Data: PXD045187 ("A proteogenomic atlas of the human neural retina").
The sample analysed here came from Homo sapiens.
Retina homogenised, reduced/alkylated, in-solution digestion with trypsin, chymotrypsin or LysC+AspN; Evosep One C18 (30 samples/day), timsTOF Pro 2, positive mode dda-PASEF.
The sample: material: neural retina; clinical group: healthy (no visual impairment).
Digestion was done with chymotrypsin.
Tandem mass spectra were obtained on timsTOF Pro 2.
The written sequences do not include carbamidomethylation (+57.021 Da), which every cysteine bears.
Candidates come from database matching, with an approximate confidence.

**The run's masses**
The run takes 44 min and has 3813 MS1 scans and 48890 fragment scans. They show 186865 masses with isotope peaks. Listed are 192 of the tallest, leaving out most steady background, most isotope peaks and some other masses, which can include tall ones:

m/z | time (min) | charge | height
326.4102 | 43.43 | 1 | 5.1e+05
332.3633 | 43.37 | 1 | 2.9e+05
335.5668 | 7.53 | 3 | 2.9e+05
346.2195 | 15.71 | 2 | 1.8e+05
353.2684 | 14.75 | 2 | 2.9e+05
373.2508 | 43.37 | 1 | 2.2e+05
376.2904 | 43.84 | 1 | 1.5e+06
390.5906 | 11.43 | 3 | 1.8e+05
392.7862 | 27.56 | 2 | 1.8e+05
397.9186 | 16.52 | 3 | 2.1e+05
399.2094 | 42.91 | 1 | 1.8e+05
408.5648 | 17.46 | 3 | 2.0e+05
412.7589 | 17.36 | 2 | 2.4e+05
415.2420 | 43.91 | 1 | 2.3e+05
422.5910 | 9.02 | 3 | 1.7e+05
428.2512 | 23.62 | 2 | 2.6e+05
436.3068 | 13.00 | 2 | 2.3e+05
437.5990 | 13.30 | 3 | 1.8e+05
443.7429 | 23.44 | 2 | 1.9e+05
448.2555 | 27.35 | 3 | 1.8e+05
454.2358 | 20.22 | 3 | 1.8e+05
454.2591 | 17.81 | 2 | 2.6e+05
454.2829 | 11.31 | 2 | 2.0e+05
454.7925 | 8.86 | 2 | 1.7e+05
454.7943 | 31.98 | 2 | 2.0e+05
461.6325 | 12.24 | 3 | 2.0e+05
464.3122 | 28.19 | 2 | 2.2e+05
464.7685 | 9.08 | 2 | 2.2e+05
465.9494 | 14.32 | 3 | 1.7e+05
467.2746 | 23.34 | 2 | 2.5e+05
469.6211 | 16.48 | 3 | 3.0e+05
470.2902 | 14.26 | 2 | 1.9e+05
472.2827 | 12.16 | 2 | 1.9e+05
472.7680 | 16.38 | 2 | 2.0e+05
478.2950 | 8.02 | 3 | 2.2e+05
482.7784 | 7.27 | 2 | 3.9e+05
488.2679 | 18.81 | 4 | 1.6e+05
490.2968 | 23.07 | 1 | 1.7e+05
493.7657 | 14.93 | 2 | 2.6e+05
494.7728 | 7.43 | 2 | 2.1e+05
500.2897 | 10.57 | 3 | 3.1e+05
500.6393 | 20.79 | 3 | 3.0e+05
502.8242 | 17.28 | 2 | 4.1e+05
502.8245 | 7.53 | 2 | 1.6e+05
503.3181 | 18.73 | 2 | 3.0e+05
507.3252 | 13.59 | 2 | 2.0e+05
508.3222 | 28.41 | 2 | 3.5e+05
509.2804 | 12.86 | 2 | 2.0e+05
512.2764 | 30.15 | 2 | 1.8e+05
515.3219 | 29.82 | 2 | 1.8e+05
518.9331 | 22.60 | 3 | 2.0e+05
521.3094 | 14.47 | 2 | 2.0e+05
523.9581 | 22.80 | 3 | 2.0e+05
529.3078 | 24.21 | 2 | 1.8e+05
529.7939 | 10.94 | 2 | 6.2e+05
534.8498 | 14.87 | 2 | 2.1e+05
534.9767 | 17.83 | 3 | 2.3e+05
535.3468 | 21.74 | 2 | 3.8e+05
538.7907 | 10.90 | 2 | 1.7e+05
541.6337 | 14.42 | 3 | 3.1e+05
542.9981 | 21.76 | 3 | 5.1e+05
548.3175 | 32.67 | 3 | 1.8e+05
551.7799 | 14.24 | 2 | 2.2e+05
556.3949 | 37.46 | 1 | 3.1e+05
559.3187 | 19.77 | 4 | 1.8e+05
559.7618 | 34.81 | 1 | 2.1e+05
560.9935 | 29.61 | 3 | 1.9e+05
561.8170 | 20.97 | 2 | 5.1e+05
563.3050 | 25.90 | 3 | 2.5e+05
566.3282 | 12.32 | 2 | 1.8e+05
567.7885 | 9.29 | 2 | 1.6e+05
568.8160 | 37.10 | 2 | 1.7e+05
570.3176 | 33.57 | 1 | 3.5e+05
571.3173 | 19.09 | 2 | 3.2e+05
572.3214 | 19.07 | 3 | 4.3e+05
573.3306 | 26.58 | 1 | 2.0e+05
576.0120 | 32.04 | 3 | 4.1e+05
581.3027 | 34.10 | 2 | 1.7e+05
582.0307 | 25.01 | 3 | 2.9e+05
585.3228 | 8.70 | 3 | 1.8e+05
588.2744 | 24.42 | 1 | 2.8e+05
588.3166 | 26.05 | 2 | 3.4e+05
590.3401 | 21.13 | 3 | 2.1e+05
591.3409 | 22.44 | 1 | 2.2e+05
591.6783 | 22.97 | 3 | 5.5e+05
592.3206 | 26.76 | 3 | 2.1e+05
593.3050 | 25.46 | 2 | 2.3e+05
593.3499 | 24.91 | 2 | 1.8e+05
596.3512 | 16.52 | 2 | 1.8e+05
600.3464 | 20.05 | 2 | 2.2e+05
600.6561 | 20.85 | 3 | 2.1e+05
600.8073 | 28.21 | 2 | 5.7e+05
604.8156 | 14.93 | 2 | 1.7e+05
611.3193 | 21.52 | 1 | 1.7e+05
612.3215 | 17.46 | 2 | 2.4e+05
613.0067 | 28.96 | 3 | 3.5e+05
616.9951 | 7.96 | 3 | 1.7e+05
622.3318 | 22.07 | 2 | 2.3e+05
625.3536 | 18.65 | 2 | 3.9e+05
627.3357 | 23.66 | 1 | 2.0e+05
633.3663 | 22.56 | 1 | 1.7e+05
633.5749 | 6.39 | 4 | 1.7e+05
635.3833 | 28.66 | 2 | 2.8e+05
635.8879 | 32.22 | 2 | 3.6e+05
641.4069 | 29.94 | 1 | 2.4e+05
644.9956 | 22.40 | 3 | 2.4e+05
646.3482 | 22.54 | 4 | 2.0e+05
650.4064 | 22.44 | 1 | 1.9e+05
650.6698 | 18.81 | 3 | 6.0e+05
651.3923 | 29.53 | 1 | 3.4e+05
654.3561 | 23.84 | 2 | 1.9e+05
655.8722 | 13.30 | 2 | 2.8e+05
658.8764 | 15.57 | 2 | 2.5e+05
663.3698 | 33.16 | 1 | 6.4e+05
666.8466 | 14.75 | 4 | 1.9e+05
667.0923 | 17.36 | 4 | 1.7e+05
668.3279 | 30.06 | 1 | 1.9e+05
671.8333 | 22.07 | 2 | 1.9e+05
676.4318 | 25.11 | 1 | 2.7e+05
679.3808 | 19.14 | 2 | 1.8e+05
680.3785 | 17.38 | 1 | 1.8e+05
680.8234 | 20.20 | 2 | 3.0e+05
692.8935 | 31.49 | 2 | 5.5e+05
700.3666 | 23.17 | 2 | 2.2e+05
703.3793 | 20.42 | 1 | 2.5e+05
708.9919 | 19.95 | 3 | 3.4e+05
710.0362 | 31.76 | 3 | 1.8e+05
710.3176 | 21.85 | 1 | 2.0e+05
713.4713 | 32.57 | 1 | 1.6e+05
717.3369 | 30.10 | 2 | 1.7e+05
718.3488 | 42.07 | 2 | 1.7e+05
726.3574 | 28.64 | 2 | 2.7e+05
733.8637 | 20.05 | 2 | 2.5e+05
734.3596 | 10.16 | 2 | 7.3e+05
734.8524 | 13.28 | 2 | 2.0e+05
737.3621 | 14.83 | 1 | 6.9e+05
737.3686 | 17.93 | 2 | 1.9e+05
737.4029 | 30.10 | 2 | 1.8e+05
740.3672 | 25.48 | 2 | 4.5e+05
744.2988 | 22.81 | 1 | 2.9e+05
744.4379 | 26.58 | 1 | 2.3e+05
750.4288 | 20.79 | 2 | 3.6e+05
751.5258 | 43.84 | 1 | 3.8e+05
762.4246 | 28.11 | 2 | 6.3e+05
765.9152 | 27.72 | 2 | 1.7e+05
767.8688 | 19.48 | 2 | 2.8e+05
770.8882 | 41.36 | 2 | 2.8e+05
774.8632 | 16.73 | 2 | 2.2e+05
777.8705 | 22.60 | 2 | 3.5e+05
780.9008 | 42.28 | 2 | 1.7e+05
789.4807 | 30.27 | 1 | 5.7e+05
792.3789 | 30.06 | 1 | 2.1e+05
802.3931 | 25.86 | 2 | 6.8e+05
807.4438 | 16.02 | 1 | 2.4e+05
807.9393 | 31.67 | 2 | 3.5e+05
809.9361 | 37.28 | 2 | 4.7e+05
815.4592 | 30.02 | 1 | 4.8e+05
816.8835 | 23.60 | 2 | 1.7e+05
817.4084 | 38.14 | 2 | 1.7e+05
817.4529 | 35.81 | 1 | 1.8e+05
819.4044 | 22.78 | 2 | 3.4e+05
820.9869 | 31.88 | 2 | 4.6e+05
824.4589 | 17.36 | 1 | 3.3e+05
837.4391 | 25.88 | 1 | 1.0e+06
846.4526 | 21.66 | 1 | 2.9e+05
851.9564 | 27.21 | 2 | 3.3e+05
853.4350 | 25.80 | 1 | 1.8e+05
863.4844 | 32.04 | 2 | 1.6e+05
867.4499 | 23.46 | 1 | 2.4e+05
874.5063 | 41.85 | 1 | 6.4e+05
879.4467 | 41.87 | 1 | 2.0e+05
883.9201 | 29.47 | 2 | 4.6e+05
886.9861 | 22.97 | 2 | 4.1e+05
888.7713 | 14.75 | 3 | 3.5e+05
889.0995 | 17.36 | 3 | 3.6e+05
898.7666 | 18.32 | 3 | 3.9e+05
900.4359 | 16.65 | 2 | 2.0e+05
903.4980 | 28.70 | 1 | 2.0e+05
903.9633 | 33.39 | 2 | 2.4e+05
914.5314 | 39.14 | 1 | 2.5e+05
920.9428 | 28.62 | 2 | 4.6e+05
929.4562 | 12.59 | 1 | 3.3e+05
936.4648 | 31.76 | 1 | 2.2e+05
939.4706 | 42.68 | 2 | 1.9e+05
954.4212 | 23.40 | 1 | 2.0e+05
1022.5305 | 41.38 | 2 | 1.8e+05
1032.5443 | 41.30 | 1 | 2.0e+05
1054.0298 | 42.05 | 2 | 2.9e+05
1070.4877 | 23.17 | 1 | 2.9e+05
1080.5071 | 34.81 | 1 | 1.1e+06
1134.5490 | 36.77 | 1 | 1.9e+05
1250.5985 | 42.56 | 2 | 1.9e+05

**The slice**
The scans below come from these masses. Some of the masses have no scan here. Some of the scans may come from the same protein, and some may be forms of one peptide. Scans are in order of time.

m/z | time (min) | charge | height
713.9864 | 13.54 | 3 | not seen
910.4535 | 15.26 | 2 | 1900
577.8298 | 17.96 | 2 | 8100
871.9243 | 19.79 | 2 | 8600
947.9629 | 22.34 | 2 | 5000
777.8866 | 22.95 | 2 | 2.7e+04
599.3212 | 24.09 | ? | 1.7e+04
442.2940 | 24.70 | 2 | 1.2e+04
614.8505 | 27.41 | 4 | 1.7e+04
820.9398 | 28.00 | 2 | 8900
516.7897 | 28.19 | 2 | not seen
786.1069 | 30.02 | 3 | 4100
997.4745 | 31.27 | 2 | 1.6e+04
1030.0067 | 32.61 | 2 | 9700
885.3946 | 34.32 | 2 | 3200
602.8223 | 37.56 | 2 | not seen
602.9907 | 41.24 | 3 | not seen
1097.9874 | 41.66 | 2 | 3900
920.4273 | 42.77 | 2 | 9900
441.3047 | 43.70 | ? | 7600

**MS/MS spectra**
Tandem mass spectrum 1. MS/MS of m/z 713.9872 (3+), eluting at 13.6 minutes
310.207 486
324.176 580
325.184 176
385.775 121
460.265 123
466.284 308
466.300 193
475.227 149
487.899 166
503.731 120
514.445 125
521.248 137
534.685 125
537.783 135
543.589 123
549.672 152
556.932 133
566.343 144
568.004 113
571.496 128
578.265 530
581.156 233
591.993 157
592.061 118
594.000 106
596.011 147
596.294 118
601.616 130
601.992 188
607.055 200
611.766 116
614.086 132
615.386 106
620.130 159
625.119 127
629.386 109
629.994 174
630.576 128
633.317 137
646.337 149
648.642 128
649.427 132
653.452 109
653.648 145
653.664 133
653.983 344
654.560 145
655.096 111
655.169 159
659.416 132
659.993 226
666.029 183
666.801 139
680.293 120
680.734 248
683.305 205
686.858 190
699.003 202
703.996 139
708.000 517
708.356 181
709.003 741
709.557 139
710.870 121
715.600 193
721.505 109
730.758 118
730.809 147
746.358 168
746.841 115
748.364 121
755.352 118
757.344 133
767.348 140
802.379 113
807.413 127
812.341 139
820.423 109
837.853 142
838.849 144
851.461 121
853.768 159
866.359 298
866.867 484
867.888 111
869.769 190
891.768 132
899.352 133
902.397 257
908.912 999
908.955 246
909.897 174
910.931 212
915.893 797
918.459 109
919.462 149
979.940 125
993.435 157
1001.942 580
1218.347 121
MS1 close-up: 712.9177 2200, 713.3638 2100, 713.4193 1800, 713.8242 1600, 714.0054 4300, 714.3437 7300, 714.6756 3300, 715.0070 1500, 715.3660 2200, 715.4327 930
Hits:
  HWGSTNEHGSEHTVDGVKY: 99%
Protein: Carbonic anhydrase 1 (CA1, P00915)
Fragment ions: 466.28 (y4); 503.73 (b9^2); 596.29 (y11^2); 611.77 (b11^2); 680.29 (b12^2); 683.31 (b6); 708.00 (precursor-18^3); 730.81 (b13^2); 812.34 (b7); 837.85 (b15^2); 866.36 (b16^2); 866.87 (b16^2 M+1); 908.91 (y17^2); 915.89 (b17^2); 918.46 (y8); 979.94 (b18^2); 993.44 (y18-17^2); 1001.94 (y18^2)

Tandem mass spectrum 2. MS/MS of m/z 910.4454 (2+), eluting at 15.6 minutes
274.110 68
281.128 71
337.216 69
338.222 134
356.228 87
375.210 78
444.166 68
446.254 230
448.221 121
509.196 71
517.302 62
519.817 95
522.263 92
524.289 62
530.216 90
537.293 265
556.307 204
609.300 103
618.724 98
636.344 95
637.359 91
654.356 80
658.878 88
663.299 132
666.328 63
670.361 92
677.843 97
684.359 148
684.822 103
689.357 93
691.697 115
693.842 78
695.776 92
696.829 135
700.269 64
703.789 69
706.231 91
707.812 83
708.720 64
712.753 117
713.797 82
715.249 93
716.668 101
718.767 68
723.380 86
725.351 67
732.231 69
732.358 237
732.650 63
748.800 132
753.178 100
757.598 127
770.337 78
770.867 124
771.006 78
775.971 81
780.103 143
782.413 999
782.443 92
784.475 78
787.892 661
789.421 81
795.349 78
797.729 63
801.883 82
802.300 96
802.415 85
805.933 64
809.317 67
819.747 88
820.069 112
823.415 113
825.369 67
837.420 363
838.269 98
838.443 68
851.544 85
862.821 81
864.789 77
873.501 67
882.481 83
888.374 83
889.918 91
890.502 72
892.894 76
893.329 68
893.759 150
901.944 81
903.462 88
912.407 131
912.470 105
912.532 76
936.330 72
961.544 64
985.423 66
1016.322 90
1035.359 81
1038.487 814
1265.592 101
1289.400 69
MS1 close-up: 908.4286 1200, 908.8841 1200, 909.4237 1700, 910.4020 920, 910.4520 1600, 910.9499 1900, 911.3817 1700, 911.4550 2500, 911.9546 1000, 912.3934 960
Hits:
  RAQEAPGQAEPPAAAEVQ: 70%
Protein: Na(+)/H(+) exchange regulatory cofactor NHE-RF1 (NHERF1, O14745), if the peptide is right
Fragment ions: 556.31 (b5); 723.38 (b15^2); 782.41 (y8); 787.89 (b16^2); 837.42 (b17^2); 838.44 (b8); 901.94 (precursor-17^2); 1038.49 (b10)

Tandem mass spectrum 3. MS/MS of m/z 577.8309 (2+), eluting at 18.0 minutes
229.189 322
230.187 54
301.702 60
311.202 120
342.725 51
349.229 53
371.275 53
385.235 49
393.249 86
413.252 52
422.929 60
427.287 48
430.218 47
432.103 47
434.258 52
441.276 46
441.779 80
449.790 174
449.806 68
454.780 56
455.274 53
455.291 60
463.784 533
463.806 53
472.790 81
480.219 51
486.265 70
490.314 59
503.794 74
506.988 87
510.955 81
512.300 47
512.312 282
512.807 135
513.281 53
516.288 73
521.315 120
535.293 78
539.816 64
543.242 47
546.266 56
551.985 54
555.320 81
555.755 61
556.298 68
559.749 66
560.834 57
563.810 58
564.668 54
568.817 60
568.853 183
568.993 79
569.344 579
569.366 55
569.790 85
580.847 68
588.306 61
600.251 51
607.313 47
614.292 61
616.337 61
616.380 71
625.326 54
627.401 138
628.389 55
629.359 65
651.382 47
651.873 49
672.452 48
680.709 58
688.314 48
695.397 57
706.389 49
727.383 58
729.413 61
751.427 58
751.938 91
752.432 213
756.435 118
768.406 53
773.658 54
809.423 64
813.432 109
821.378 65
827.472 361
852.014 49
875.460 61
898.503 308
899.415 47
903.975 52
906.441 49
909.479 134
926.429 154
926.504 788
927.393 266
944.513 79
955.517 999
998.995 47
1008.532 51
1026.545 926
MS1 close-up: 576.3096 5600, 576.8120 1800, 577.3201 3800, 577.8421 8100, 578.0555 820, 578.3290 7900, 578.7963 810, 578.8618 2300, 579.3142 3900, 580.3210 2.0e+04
Hits:
  KAGAAERELPL: 99%
Protein: Gamma-enolase (ENO2, P09104)
Fragment ions: 503.79 (b10-17^2); 512.30 (b10^2); 568.82 (precursor-18^2); 569.34 (precursor-17^2); 627.40 (y5); 756.44 (y6); 809.42 (y7-18); 813.43 (b8); 827.47 (y7); 898.50 (y8); 909.48 (b9-17); 926.50 (b9); 955.52 (y9); 1008.53 (y10-18); 1026.55 (y10)

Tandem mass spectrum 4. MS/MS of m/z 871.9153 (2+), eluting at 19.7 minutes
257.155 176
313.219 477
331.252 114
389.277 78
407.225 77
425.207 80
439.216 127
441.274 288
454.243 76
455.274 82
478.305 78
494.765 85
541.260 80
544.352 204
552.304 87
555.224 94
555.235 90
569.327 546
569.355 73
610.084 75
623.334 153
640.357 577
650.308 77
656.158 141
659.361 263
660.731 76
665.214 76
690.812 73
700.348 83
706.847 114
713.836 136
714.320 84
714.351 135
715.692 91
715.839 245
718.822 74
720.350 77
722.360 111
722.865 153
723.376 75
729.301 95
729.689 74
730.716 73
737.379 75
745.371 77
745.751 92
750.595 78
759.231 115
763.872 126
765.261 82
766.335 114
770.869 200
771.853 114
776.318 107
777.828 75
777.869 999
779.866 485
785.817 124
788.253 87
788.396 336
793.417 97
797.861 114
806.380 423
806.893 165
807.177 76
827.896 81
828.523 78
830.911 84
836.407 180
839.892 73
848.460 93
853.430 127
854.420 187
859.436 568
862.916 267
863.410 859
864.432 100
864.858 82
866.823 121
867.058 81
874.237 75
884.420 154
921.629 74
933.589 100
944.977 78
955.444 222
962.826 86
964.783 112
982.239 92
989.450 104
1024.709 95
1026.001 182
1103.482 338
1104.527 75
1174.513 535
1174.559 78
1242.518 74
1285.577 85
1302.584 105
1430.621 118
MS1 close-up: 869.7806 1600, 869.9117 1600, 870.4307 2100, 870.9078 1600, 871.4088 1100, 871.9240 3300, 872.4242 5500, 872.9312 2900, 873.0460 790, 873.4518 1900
Hits:
  ALQQQADEAEDRAQGL: 99%
Protein: Tropomyosin alpha-4 chain (TPM4, P67936)
Fragment ions: 623.33 (b6-17); 640.36 (b6); 659.36 (y6); 706.85 (y13-18^2); 713.84 (b13^2); 715.84 (y13^2); 737.38 (b7-18); 770.87 (y14-18^2); 777.87 (b14^2); 779.87 (y14^2); 788.40 (y7); 797.86 (b15-17^2); 806.38 (b15^2); 806.89 (b15^2 M+1); 827.90 (y15-17^2); 836.41 (y15^2); 859.44 (y8); 862.92 (precursor-18^2); 863.41 (precursor-17^2); 884.42 (b8); 955.44 (b9); 1103.48 (y10); 1174.56 (y11); 1285.58 (y12-17); 1302.58 (y12)

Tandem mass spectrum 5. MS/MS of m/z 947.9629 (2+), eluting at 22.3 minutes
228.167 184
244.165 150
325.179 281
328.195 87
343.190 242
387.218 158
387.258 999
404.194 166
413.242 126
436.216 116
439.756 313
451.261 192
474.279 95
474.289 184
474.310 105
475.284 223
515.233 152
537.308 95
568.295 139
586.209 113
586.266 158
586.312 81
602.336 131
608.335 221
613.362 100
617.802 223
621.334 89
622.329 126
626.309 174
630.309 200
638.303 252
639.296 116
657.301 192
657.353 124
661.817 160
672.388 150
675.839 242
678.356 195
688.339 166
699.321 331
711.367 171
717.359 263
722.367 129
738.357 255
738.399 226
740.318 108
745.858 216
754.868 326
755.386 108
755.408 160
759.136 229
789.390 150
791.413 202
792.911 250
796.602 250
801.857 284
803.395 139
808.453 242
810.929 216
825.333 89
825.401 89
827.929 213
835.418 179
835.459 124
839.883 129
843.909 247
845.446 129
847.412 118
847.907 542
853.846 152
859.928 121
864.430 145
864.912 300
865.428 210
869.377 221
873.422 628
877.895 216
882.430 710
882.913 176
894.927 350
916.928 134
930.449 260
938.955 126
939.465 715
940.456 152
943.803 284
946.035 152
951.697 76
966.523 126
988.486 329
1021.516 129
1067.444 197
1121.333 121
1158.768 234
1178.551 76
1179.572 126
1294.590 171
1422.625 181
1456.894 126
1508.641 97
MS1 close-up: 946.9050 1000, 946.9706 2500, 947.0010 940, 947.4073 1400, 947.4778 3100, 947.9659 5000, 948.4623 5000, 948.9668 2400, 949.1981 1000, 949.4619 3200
Hits:
  AASGLHANANLSADQSPSAL: 90%
Protein: PDZ and LIM domain protein 5 (PDLIM5, Q96HC4)
Fragment ions: 387.22 (y4); 474.28 (y5); 602.34 (y6); 608.34 (b7); 638.30 (b14-18^2); 699.32 (y7-18); 711.37 (b15^2); 717.36 (y7); 722.37 (b8); 745.86 (b16-18^2); 754.87 (b16^2); 803.40 (b17^2); 873.42 (b19-18^2); 882.43 (b19^2); 938.96 (precursor-18^2); 939.47 (precursor-17^2); 988.49 (y10); 1178.55 (b13)

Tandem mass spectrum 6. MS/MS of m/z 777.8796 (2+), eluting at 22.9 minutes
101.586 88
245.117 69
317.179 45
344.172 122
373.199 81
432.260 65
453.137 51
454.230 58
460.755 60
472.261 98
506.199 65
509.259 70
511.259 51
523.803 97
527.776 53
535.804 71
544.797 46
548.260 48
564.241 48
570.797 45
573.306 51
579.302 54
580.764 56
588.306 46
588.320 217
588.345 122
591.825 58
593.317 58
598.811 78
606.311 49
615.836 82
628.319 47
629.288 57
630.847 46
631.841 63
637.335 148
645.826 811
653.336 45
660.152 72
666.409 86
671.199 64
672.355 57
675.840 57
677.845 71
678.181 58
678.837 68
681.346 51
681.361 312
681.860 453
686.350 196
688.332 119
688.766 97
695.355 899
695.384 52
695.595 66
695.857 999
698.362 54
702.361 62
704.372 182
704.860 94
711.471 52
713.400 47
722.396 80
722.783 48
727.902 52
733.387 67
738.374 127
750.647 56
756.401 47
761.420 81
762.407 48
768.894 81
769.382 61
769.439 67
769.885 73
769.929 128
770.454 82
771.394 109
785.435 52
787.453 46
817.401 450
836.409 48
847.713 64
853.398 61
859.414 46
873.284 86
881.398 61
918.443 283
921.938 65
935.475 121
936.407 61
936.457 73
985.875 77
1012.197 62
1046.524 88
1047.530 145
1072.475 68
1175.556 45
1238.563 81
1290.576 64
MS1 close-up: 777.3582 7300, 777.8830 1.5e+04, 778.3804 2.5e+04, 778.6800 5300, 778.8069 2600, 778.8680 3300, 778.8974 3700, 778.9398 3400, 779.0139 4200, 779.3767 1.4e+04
Hits:
  GFINRNDTKEDVF: 99%
Protein: Y-box-binding protein 1 (YBX1, P67809) (or a close relative)
Fragment ions: 579.30 (b10-18^2); 588.31 (b10^2); 588.32 (b5); 637.34 (y5); 645.83 (b11^2); 675.84 (y11^2); 686.35 (b12-18^2); 695.36 (b12^2); 695.86 (b12^2 M+1); 702.36 (b6); 738.37 (y6); 768.89 (precursor-18^2); 769.38 (precursor-17^2); 769.89 (precursor-17^2 M+1); 817.40 (b7); 853.40 (y7); 918.44 (b8); 1046.52 (b9); 1175.56 (b10); 1290.58 (b11)

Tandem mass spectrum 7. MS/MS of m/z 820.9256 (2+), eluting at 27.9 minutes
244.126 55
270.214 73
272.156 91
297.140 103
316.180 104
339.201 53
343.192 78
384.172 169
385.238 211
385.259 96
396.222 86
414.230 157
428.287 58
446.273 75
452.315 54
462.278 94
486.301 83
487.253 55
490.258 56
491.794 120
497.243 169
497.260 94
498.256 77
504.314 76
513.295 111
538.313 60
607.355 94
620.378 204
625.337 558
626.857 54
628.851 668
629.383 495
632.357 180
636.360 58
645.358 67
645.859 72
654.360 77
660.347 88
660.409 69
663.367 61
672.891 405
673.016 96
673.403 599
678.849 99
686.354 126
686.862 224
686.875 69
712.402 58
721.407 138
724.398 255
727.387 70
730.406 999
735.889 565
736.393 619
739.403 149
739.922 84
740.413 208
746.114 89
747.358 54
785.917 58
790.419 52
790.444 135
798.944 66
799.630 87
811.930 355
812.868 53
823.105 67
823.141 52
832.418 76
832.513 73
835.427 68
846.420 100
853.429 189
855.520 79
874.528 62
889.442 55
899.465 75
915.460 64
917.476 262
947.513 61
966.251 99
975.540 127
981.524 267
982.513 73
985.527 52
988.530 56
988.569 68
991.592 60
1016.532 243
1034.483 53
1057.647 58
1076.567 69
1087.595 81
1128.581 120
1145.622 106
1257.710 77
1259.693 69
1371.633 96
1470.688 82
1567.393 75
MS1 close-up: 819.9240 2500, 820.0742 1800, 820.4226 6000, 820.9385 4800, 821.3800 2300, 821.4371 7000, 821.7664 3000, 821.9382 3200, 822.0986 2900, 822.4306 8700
Hits:
  AVVDGAFKEVKLSDY: 99%
Protein: Peroxiredoxin-2 (PRDX2, P32119)
Fragment ions: 428.29 (internal VKLS); 497.24 (y4); 513.30 (b6); 620.38 (b12-18^2); 625.34 (y5); 628.85 (y11^2); 629.38 (b12^2); 632.36 (a7); 660.35 (b7); 672.89 (b13^2); 673.40 (b13^2 M+1); 686.35 (y12^2); 721.41 (b14-18^2); 724.40 (y6); 727.39 (y13-17^2); 730.41 (b14^2); 735.89 (y13^2); 736.39 (y13^2 M+1); 811.93 (precursor-18^2); 835.43 (y7-18); 853.43 (y7); 899.47 (b9-18); 917.48 (b9); 981.52 (y8); 982.51 (y8 M+1); 988.57 (a10); 1016.53 (b10); 1128.58 (y9); 1257.71 (b12); 1371.63 (y12)

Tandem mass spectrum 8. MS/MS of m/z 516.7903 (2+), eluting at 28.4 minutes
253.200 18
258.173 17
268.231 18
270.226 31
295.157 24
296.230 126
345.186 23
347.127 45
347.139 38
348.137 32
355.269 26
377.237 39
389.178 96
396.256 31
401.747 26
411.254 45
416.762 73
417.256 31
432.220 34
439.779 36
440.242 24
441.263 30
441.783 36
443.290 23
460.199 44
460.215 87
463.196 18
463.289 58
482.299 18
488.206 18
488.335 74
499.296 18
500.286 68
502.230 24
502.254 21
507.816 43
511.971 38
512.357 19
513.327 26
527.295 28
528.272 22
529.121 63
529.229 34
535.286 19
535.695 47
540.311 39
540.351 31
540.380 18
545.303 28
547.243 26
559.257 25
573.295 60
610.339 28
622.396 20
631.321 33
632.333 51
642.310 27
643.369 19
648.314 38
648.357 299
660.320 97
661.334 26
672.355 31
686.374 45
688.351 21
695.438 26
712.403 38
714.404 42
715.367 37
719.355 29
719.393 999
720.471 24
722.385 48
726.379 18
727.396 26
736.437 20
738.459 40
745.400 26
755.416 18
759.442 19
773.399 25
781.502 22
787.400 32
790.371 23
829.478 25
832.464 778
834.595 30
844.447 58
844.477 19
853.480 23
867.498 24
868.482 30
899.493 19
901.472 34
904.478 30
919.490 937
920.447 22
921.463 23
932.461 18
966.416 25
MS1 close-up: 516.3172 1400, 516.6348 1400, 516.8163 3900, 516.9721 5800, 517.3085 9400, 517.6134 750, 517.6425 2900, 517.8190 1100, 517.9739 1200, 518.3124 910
Hits:
  ISIACDLIK: 85%
  LSGMALAGISL: 10%
The evidence is split between these peptides.
Protein: Reticulon-4 (RTN4, Q9NQC3)
Fragment ions, taking the likeliest candidate: 460.20 (internal IACD); 488.34 (y4); 507.82 (precursor-18^2); 527.30 (b5-18); 545.30 (b5); 631.32 (y5-17); 642.31 (b6-18); 648.36 (y5); 660.32 (b6); 661.33 (b6 M+1); 719.39 (y6); 745.40 (a7); 755.42 (b7-18); 773.40 (b7); 832.46 (y7); 868.48 (b8-18); 901.47 (y8-18); 919.49 (y8)

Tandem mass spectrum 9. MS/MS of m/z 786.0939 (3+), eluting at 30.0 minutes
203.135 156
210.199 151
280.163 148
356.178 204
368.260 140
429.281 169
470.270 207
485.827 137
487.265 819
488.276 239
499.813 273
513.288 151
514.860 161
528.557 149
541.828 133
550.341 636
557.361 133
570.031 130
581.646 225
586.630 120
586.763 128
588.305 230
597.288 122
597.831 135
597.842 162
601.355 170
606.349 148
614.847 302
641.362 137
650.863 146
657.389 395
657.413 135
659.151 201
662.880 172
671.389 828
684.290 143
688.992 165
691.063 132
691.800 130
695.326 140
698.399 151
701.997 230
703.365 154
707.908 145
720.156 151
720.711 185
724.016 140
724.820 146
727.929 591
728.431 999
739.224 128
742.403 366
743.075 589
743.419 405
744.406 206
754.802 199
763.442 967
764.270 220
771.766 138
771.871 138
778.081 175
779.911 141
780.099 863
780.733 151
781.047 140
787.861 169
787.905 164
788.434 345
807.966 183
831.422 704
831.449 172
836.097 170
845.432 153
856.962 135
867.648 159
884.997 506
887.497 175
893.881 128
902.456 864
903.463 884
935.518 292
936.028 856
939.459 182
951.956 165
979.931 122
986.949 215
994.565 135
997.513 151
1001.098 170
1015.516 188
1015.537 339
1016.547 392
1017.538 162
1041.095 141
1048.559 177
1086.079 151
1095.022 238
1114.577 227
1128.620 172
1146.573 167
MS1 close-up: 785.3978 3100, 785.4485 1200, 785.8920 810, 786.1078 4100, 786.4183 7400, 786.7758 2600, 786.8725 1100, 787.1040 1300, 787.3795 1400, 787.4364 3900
Hits:
  KGAGTNEKVLTEIIASRTPEEL: 90%
Protein: Annexin A5 (ANXA5, P08758)
Fragment ions: 588.31 (y5); 614.85 (b12^2); 662.88 (b13-17^2); 671.39 (b13^2); 727.93 (b14^2); 728.43 (b14^2 M+1); 744.41 (y6); 763.44 (b15^2); 780.10 (precursor-18^3); 831.42 (y7); 885.00 (b17^2); 902.46 (y8); 903.46 (y8 M+1); 935.52 (b18^2); 997.51 (y9-18); 1015.54 (y9); 1016.55 (y9 M+1); 1017.54 (y9 M+2); 1048.56 (b20^2); 1086.08 (y20^2); 1114.58 (y21^2); 1128.62 (y10)

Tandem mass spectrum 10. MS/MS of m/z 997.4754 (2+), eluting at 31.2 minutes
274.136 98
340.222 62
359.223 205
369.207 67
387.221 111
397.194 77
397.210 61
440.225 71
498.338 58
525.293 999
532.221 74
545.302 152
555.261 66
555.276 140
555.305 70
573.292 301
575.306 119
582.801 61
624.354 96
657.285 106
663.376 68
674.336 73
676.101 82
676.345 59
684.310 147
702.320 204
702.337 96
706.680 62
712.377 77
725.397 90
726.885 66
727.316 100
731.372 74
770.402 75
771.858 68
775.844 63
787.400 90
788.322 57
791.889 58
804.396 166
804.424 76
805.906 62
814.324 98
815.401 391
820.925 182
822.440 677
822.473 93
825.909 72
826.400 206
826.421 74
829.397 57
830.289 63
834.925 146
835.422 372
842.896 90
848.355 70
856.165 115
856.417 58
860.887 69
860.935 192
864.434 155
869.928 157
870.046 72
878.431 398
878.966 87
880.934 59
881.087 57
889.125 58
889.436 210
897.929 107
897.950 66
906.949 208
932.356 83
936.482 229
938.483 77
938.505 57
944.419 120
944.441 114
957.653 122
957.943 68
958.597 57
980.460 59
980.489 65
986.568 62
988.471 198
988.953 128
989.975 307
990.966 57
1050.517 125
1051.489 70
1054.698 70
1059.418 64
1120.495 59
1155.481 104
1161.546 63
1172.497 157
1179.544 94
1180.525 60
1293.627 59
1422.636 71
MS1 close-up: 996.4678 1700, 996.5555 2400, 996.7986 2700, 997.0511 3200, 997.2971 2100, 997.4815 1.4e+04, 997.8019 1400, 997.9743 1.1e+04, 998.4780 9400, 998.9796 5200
Hits:
  SEGLWEIENNPTVKASGY: 99%
Protein: Hepatoma-derived growth factor (HDGF, P51858)
Fragment ions: 555.26 (b5-18); 624.35 (y6); 684.31 (b6-18); 702.32 (b6); 702.34 (y13-18^2); 725.40 (y7); 787.40 (a7); 804.40 (y14^2); 804.42 (y8-18); 815.40 (b7); 822.44 (y8); 825.91 (b15-18^2); 826.40 (b15-17^2); 826.42 (b15-18^2 M+1); 834.93 (b15^2); 860.94 (y15^2); 869.93 (b16-17^2); 878.43 (b16^2); 880.93 (y16-17^2); 889.44 (y16^2); 897.93 (b17-18^2); 906.95 (b17^2); 936.48 (y9); 944.44 (b8); 988.47 (precursor-18^2); 988.95 (precursor-17^2); 1050.52 (y10); 1155.48 (b10-17); 1161.55 (y11-18); 1172.50 (b10); 1179.54 (y11)

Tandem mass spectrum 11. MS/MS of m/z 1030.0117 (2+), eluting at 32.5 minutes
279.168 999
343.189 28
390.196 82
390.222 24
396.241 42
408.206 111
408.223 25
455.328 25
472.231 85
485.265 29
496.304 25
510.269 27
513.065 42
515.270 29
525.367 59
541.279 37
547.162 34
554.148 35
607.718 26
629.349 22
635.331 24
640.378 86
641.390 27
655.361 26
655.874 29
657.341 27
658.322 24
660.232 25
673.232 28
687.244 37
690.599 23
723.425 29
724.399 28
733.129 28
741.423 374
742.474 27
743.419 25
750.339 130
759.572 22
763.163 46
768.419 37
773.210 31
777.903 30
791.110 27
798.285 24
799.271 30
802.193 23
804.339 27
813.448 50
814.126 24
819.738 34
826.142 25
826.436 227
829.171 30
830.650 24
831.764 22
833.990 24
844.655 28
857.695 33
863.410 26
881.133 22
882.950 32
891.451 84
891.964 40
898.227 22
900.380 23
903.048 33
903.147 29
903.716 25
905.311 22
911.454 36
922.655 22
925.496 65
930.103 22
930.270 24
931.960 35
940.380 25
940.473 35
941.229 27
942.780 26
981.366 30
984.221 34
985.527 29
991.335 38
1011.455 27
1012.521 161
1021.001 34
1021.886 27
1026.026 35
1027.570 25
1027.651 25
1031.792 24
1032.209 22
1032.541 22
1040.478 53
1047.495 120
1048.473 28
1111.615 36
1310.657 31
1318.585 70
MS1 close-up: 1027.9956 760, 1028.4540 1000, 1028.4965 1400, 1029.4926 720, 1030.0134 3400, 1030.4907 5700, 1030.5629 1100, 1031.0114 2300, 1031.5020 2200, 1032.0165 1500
Hits:
  ILVQADTPSSPSIDQVEPY: 90%
Protein: Neural cell adhesion molecule 1 (NCAM1, P13591)
Fragment ions: 640.38 (b6); 641.39 (b6 M+1); 723.43 (b7-18); 724.40 (b7-17); 741.42 (b7); 750.34 (y6); 863.41 (y7); 925.50 (b9); 1012.52 (b10); 1021.00 (precursor-18^2); 1047.50 (y9); 1318.59 (y12)

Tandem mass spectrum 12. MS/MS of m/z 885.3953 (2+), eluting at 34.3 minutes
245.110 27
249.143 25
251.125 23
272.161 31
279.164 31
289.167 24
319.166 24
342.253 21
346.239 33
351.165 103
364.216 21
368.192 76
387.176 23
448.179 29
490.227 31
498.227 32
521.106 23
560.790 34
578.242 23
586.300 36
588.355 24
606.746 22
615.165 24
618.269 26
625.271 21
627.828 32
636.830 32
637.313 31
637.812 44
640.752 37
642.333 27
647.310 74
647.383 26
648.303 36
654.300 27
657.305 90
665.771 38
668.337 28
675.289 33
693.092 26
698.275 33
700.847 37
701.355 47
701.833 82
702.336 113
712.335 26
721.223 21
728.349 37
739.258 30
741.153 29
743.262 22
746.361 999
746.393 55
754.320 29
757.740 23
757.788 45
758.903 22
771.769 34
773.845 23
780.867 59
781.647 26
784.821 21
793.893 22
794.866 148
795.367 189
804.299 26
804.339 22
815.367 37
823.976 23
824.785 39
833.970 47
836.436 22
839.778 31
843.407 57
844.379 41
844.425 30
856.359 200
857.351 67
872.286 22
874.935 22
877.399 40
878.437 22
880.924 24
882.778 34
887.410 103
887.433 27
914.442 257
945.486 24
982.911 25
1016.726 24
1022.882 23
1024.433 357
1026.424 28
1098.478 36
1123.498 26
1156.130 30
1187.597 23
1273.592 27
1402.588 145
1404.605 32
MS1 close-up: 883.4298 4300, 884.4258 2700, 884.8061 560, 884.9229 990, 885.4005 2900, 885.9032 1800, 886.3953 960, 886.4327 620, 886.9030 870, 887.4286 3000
Hits:
  KCEASAVPAPDFEWY: 99%
Protein: Limbic system-associated membrane protein (LSAMP, Q13449)
Fragment ions: 637.31 (b12^2); 637.81 (b12^2 M+1); 675.29 (internal PDFEW); 701.83 (b13^2); 702.34 (b13^2 M+1); 728.35 (b7-18); 746.36 (b7); 794.87 (b14^2); 795.37 (b14^2 M+1); 843.41 (b8); 856.36 (y6); 857.35 (y6 M+1); 914.44 (b9); 1024.43 (y8); 1123.50 (y9); 1273.59 (b12); 1402.59 (b13)

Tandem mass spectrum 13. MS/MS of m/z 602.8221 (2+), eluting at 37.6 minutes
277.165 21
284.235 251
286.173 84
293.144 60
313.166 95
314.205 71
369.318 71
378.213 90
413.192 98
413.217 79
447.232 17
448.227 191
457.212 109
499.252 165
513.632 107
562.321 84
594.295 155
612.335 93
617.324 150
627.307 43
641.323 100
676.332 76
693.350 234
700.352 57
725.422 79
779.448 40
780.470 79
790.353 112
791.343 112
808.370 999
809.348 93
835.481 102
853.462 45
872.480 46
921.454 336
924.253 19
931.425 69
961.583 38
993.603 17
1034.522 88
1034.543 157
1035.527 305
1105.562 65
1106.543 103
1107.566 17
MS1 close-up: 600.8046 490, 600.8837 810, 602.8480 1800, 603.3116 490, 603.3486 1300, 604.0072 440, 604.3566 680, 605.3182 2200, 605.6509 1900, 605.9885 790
Hits:
  VALIDVFHQY: 98%
Protein: Protein S100-B (S100B, P04271)
Fragment ions: 413.19 (internal FHQ); 594.30 (precursor-17^2); 676.33 (y5-17); 693.35 (y5); 790.35 (y6-18); 791.34 (y6-17); 808.37 (y6); 921.45 (y7); 1034.52 (y8); 1105.56 (y9)

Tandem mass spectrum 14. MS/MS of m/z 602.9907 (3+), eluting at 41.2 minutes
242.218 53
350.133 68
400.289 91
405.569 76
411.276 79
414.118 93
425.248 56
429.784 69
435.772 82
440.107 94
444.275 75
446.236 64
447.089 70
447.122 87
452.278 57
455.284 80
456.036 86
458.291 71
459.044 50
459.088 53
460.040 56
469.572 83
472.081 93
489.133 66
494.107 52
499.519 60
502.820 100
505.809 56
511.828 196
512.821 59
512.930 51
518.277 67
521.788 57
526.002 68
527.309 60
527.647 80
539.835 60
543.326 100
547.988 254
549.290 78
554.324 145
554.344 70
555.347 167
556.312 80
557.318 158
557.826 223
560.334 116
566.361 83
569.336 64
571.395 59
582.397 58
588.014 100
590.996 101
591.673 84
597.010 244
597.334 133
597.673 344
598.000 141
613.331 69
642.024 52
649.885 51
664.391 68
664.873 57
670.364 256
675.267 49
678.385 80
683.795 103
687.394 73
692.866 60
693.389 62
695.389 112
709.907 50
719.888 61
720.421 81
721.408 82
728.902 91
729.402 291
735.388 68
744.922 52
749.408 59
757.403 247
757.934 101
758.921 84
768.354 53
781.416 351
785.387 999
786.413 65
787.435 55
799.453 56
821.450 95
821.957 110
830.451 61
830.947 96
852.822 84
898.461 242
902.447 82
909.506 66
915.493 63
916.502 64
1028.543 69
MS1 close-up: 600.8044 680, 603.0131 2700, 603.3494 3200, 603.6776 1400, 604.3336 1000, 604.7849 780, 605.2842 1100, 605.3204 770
Hits:
  GRDLLDDLKSELTGKF: 99%
Protein: Annexin A5 (ANXA5, P08758)
Fragment ions: 446.24 (y8-18^2); 555.35 (b5); 557.32 (b10^2); 569.34 (y10^2); 597.01 (precursor-18^3); 597.33 (precursor-17^3); 613.33 (b11-17^2); 670.36 (b6); 678.39 (b12^2); 719.89 (b13-18^2); 728.90 (b13^2); 757.40 (b14^2); 768.35 (b7-17); 781.42 (y7); 785.39 (b7); 821.45 (b15^2); 821.96 (b15^2 M+1); 898.46 (b8); 909.51 (y8)

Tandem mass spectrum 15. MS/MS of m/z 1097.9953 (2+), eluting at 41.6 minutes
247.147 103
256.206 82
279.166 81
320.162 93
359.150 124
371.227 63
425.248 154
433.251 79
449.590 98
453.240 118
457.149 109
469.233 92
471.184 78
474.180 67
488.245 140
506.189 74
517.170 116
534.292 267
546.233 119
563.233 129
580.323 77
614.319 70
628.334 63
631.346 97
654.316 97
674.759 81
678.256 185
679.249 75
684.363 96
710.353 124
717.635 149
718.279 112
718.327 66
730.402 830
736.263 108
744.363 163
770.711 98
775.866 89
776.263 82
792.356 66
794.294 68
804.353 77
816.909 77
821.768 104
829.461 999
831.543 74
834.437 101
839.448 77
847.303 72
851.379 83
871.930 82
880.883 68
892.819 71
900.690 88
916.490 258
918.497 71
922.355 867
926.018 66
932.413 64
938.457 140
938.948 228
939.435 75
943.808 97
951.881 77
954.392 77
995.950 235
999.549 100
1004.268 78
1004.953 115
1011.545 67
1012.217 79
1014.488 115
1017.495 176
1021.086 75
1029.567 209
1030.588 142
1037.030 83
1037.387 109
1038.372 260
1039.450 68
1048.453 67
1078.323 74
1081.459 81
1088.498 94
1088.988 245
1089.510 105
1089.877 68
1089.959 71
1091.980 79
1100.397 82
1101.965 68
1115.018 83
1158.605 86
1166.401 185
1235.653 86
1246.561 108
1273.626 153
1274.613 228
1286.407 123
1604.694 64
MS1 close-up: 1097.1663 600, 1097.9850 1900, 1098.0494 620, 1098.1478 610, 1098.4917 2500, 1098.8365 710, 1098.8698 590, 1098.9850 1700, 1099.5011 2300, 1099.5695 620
Hits:
  VRDYPVVSIEDPFDQDDW: 99%
Protein: Gamma-enolase (ENO2, P09104)
Fragment ions: 506.19 (internal FDQD); 628.33 (b11-18^2); 678.26 (y5); 679.25 (y5 M+1); 730.40 (b6); 816.91 (b14^2); 829.46 (b7); 871.93 (b15-18^2); 916.49 (b8); 922.36 (y7); 938.46 (b16^2); 938.95 (b16^2 M+1); 939.44 (b16^2 M+2); 995.95 (b17^2); 1011.55 (b9-18); 1029.57 (b9); 1030.59 (b9 M+1); 1037.39 (y8); 1039.45 (y17-18^2); 1048.45 (y17^2); 1088.99 (precursor-18^2); 1089.51 (precursor-17^2); 1158.61 (b10); 1166.40 (y9); 1273.63 (b11); 1274.61 (b11 M+1)

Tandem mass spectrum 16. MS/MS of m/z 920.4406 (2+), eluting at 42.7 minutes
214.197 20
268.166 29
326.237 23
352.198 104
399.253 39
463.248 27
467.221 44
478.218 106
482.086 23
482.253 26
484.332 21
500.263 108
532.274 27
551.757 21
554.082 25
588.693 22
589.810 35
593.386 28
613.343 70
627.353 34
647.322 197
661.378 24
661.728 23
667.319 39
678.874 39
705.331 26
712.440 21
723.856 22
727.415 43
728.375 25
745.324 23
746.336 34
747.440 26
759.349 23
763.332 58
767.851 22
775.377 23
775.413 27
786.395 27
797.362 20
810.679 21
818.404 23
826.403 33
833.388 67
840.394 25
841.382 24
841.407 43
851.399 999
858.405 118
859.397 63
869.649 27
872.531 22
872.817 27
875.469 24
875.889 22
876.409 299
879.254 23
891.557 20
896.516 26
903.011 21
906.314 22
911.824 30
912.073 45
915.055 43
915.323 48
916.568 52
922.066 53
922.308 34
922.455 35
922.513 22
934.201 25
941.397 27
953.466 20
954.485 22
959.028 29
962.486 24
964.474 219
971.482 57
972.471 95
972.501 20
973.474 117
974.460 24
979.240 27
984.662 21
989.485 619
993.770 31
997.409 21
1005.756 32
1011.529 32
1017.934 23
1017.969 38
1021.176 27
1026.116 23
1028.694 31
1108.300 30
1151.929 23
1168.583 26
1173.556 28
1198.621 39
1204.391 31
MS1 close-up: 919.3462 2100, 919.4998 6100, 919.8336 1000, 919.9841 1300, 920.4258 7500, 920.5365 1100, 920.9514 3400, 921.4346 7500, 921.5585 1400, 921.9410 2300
Hits:
  TNFDPSTLLPSSLDFW: 90%
Protein: Carbonic anhydrase 1 (CA1, P00915)
Fragment ions: 667.32 (y5); 745.32 (b7-18); 763.33 (b7); 833.39 (y7-18); 851.40 (y7); 858.41 (b8-18); 859.40 (b8-17); 876.41 (b8); 964.47 (y8); 971.48 (b9-18); 972.47 (b9-17); 972.50 (b9-18 M+1); 989.49 (b9); 1173.56 (b11)

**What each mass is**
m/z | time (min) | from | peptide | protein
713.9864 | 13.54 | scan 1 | HWGSTNEHGSEHTVDGVKY | CA1
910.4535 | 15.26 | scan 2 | RAQEAPGQAEPPAAAEVQ (uncertain) | NHERF1, if the peptide is right
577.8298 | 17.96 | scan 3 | KAGAAERELPL | ENO2
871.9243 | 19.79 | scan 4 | ALQQQADEAEDRAQGL | TPM4
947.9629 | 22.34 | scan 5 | AASGLHANANLSADQSPSAL | PDLIM5
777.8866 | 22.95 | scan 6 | GFINRNDTKEDVF | YBX1 (or a close relative)
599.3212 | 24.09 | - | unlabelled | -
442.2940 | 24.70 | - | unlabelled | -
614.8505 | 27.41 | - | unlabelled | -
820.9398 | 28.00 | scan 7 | AVVDGAFKEVKLSDY | PRDX2
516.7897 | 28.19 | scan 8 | ISIACDLIK | RTN4
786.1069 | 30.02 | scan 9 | KGAGTNEKVLTEIIASRTPEEL | ANXA5
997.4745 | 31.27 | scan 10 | SEGLWEIENNPTVKASGY | HDGF
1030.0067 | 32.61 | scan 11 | ILVQADTPSSPSIDQVEPY | NCAM1
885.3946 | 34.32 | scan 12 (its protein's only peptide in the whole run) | KCEASAVPAPDFEWY | LSAMP (rests on one peptide)
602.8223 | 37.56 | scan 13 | VALIDVFHQY | S100B
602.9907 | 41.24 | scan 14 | GRDLLDDLKSELTGKF | ANXA5
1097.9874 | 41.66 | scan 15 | VRDYPVVSIEDPFDQDDW | ENO2
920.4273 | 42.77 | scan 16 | TNFDPSTLLPSSLDFW | CA1
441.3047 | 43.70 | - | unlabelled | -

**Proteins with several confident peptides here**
- Scans 1 and 16: 2 peptides of Carbonic anhydrase 1 (CA1, P00915). These scans cover residues 97-115 and 178-193 of its 261 residues.
- Scans 3 and 15: 2 peptides of Gamma-enolase (ENO2, P09104). These scans cover residues 120-130 and 284-301 of its 434 residues.
- Scans 9 and 14: 2 peptides of Annexin A5 (ANXA5, P08758). These scans cover residues 62-77 and 101-122 of its 320 residues.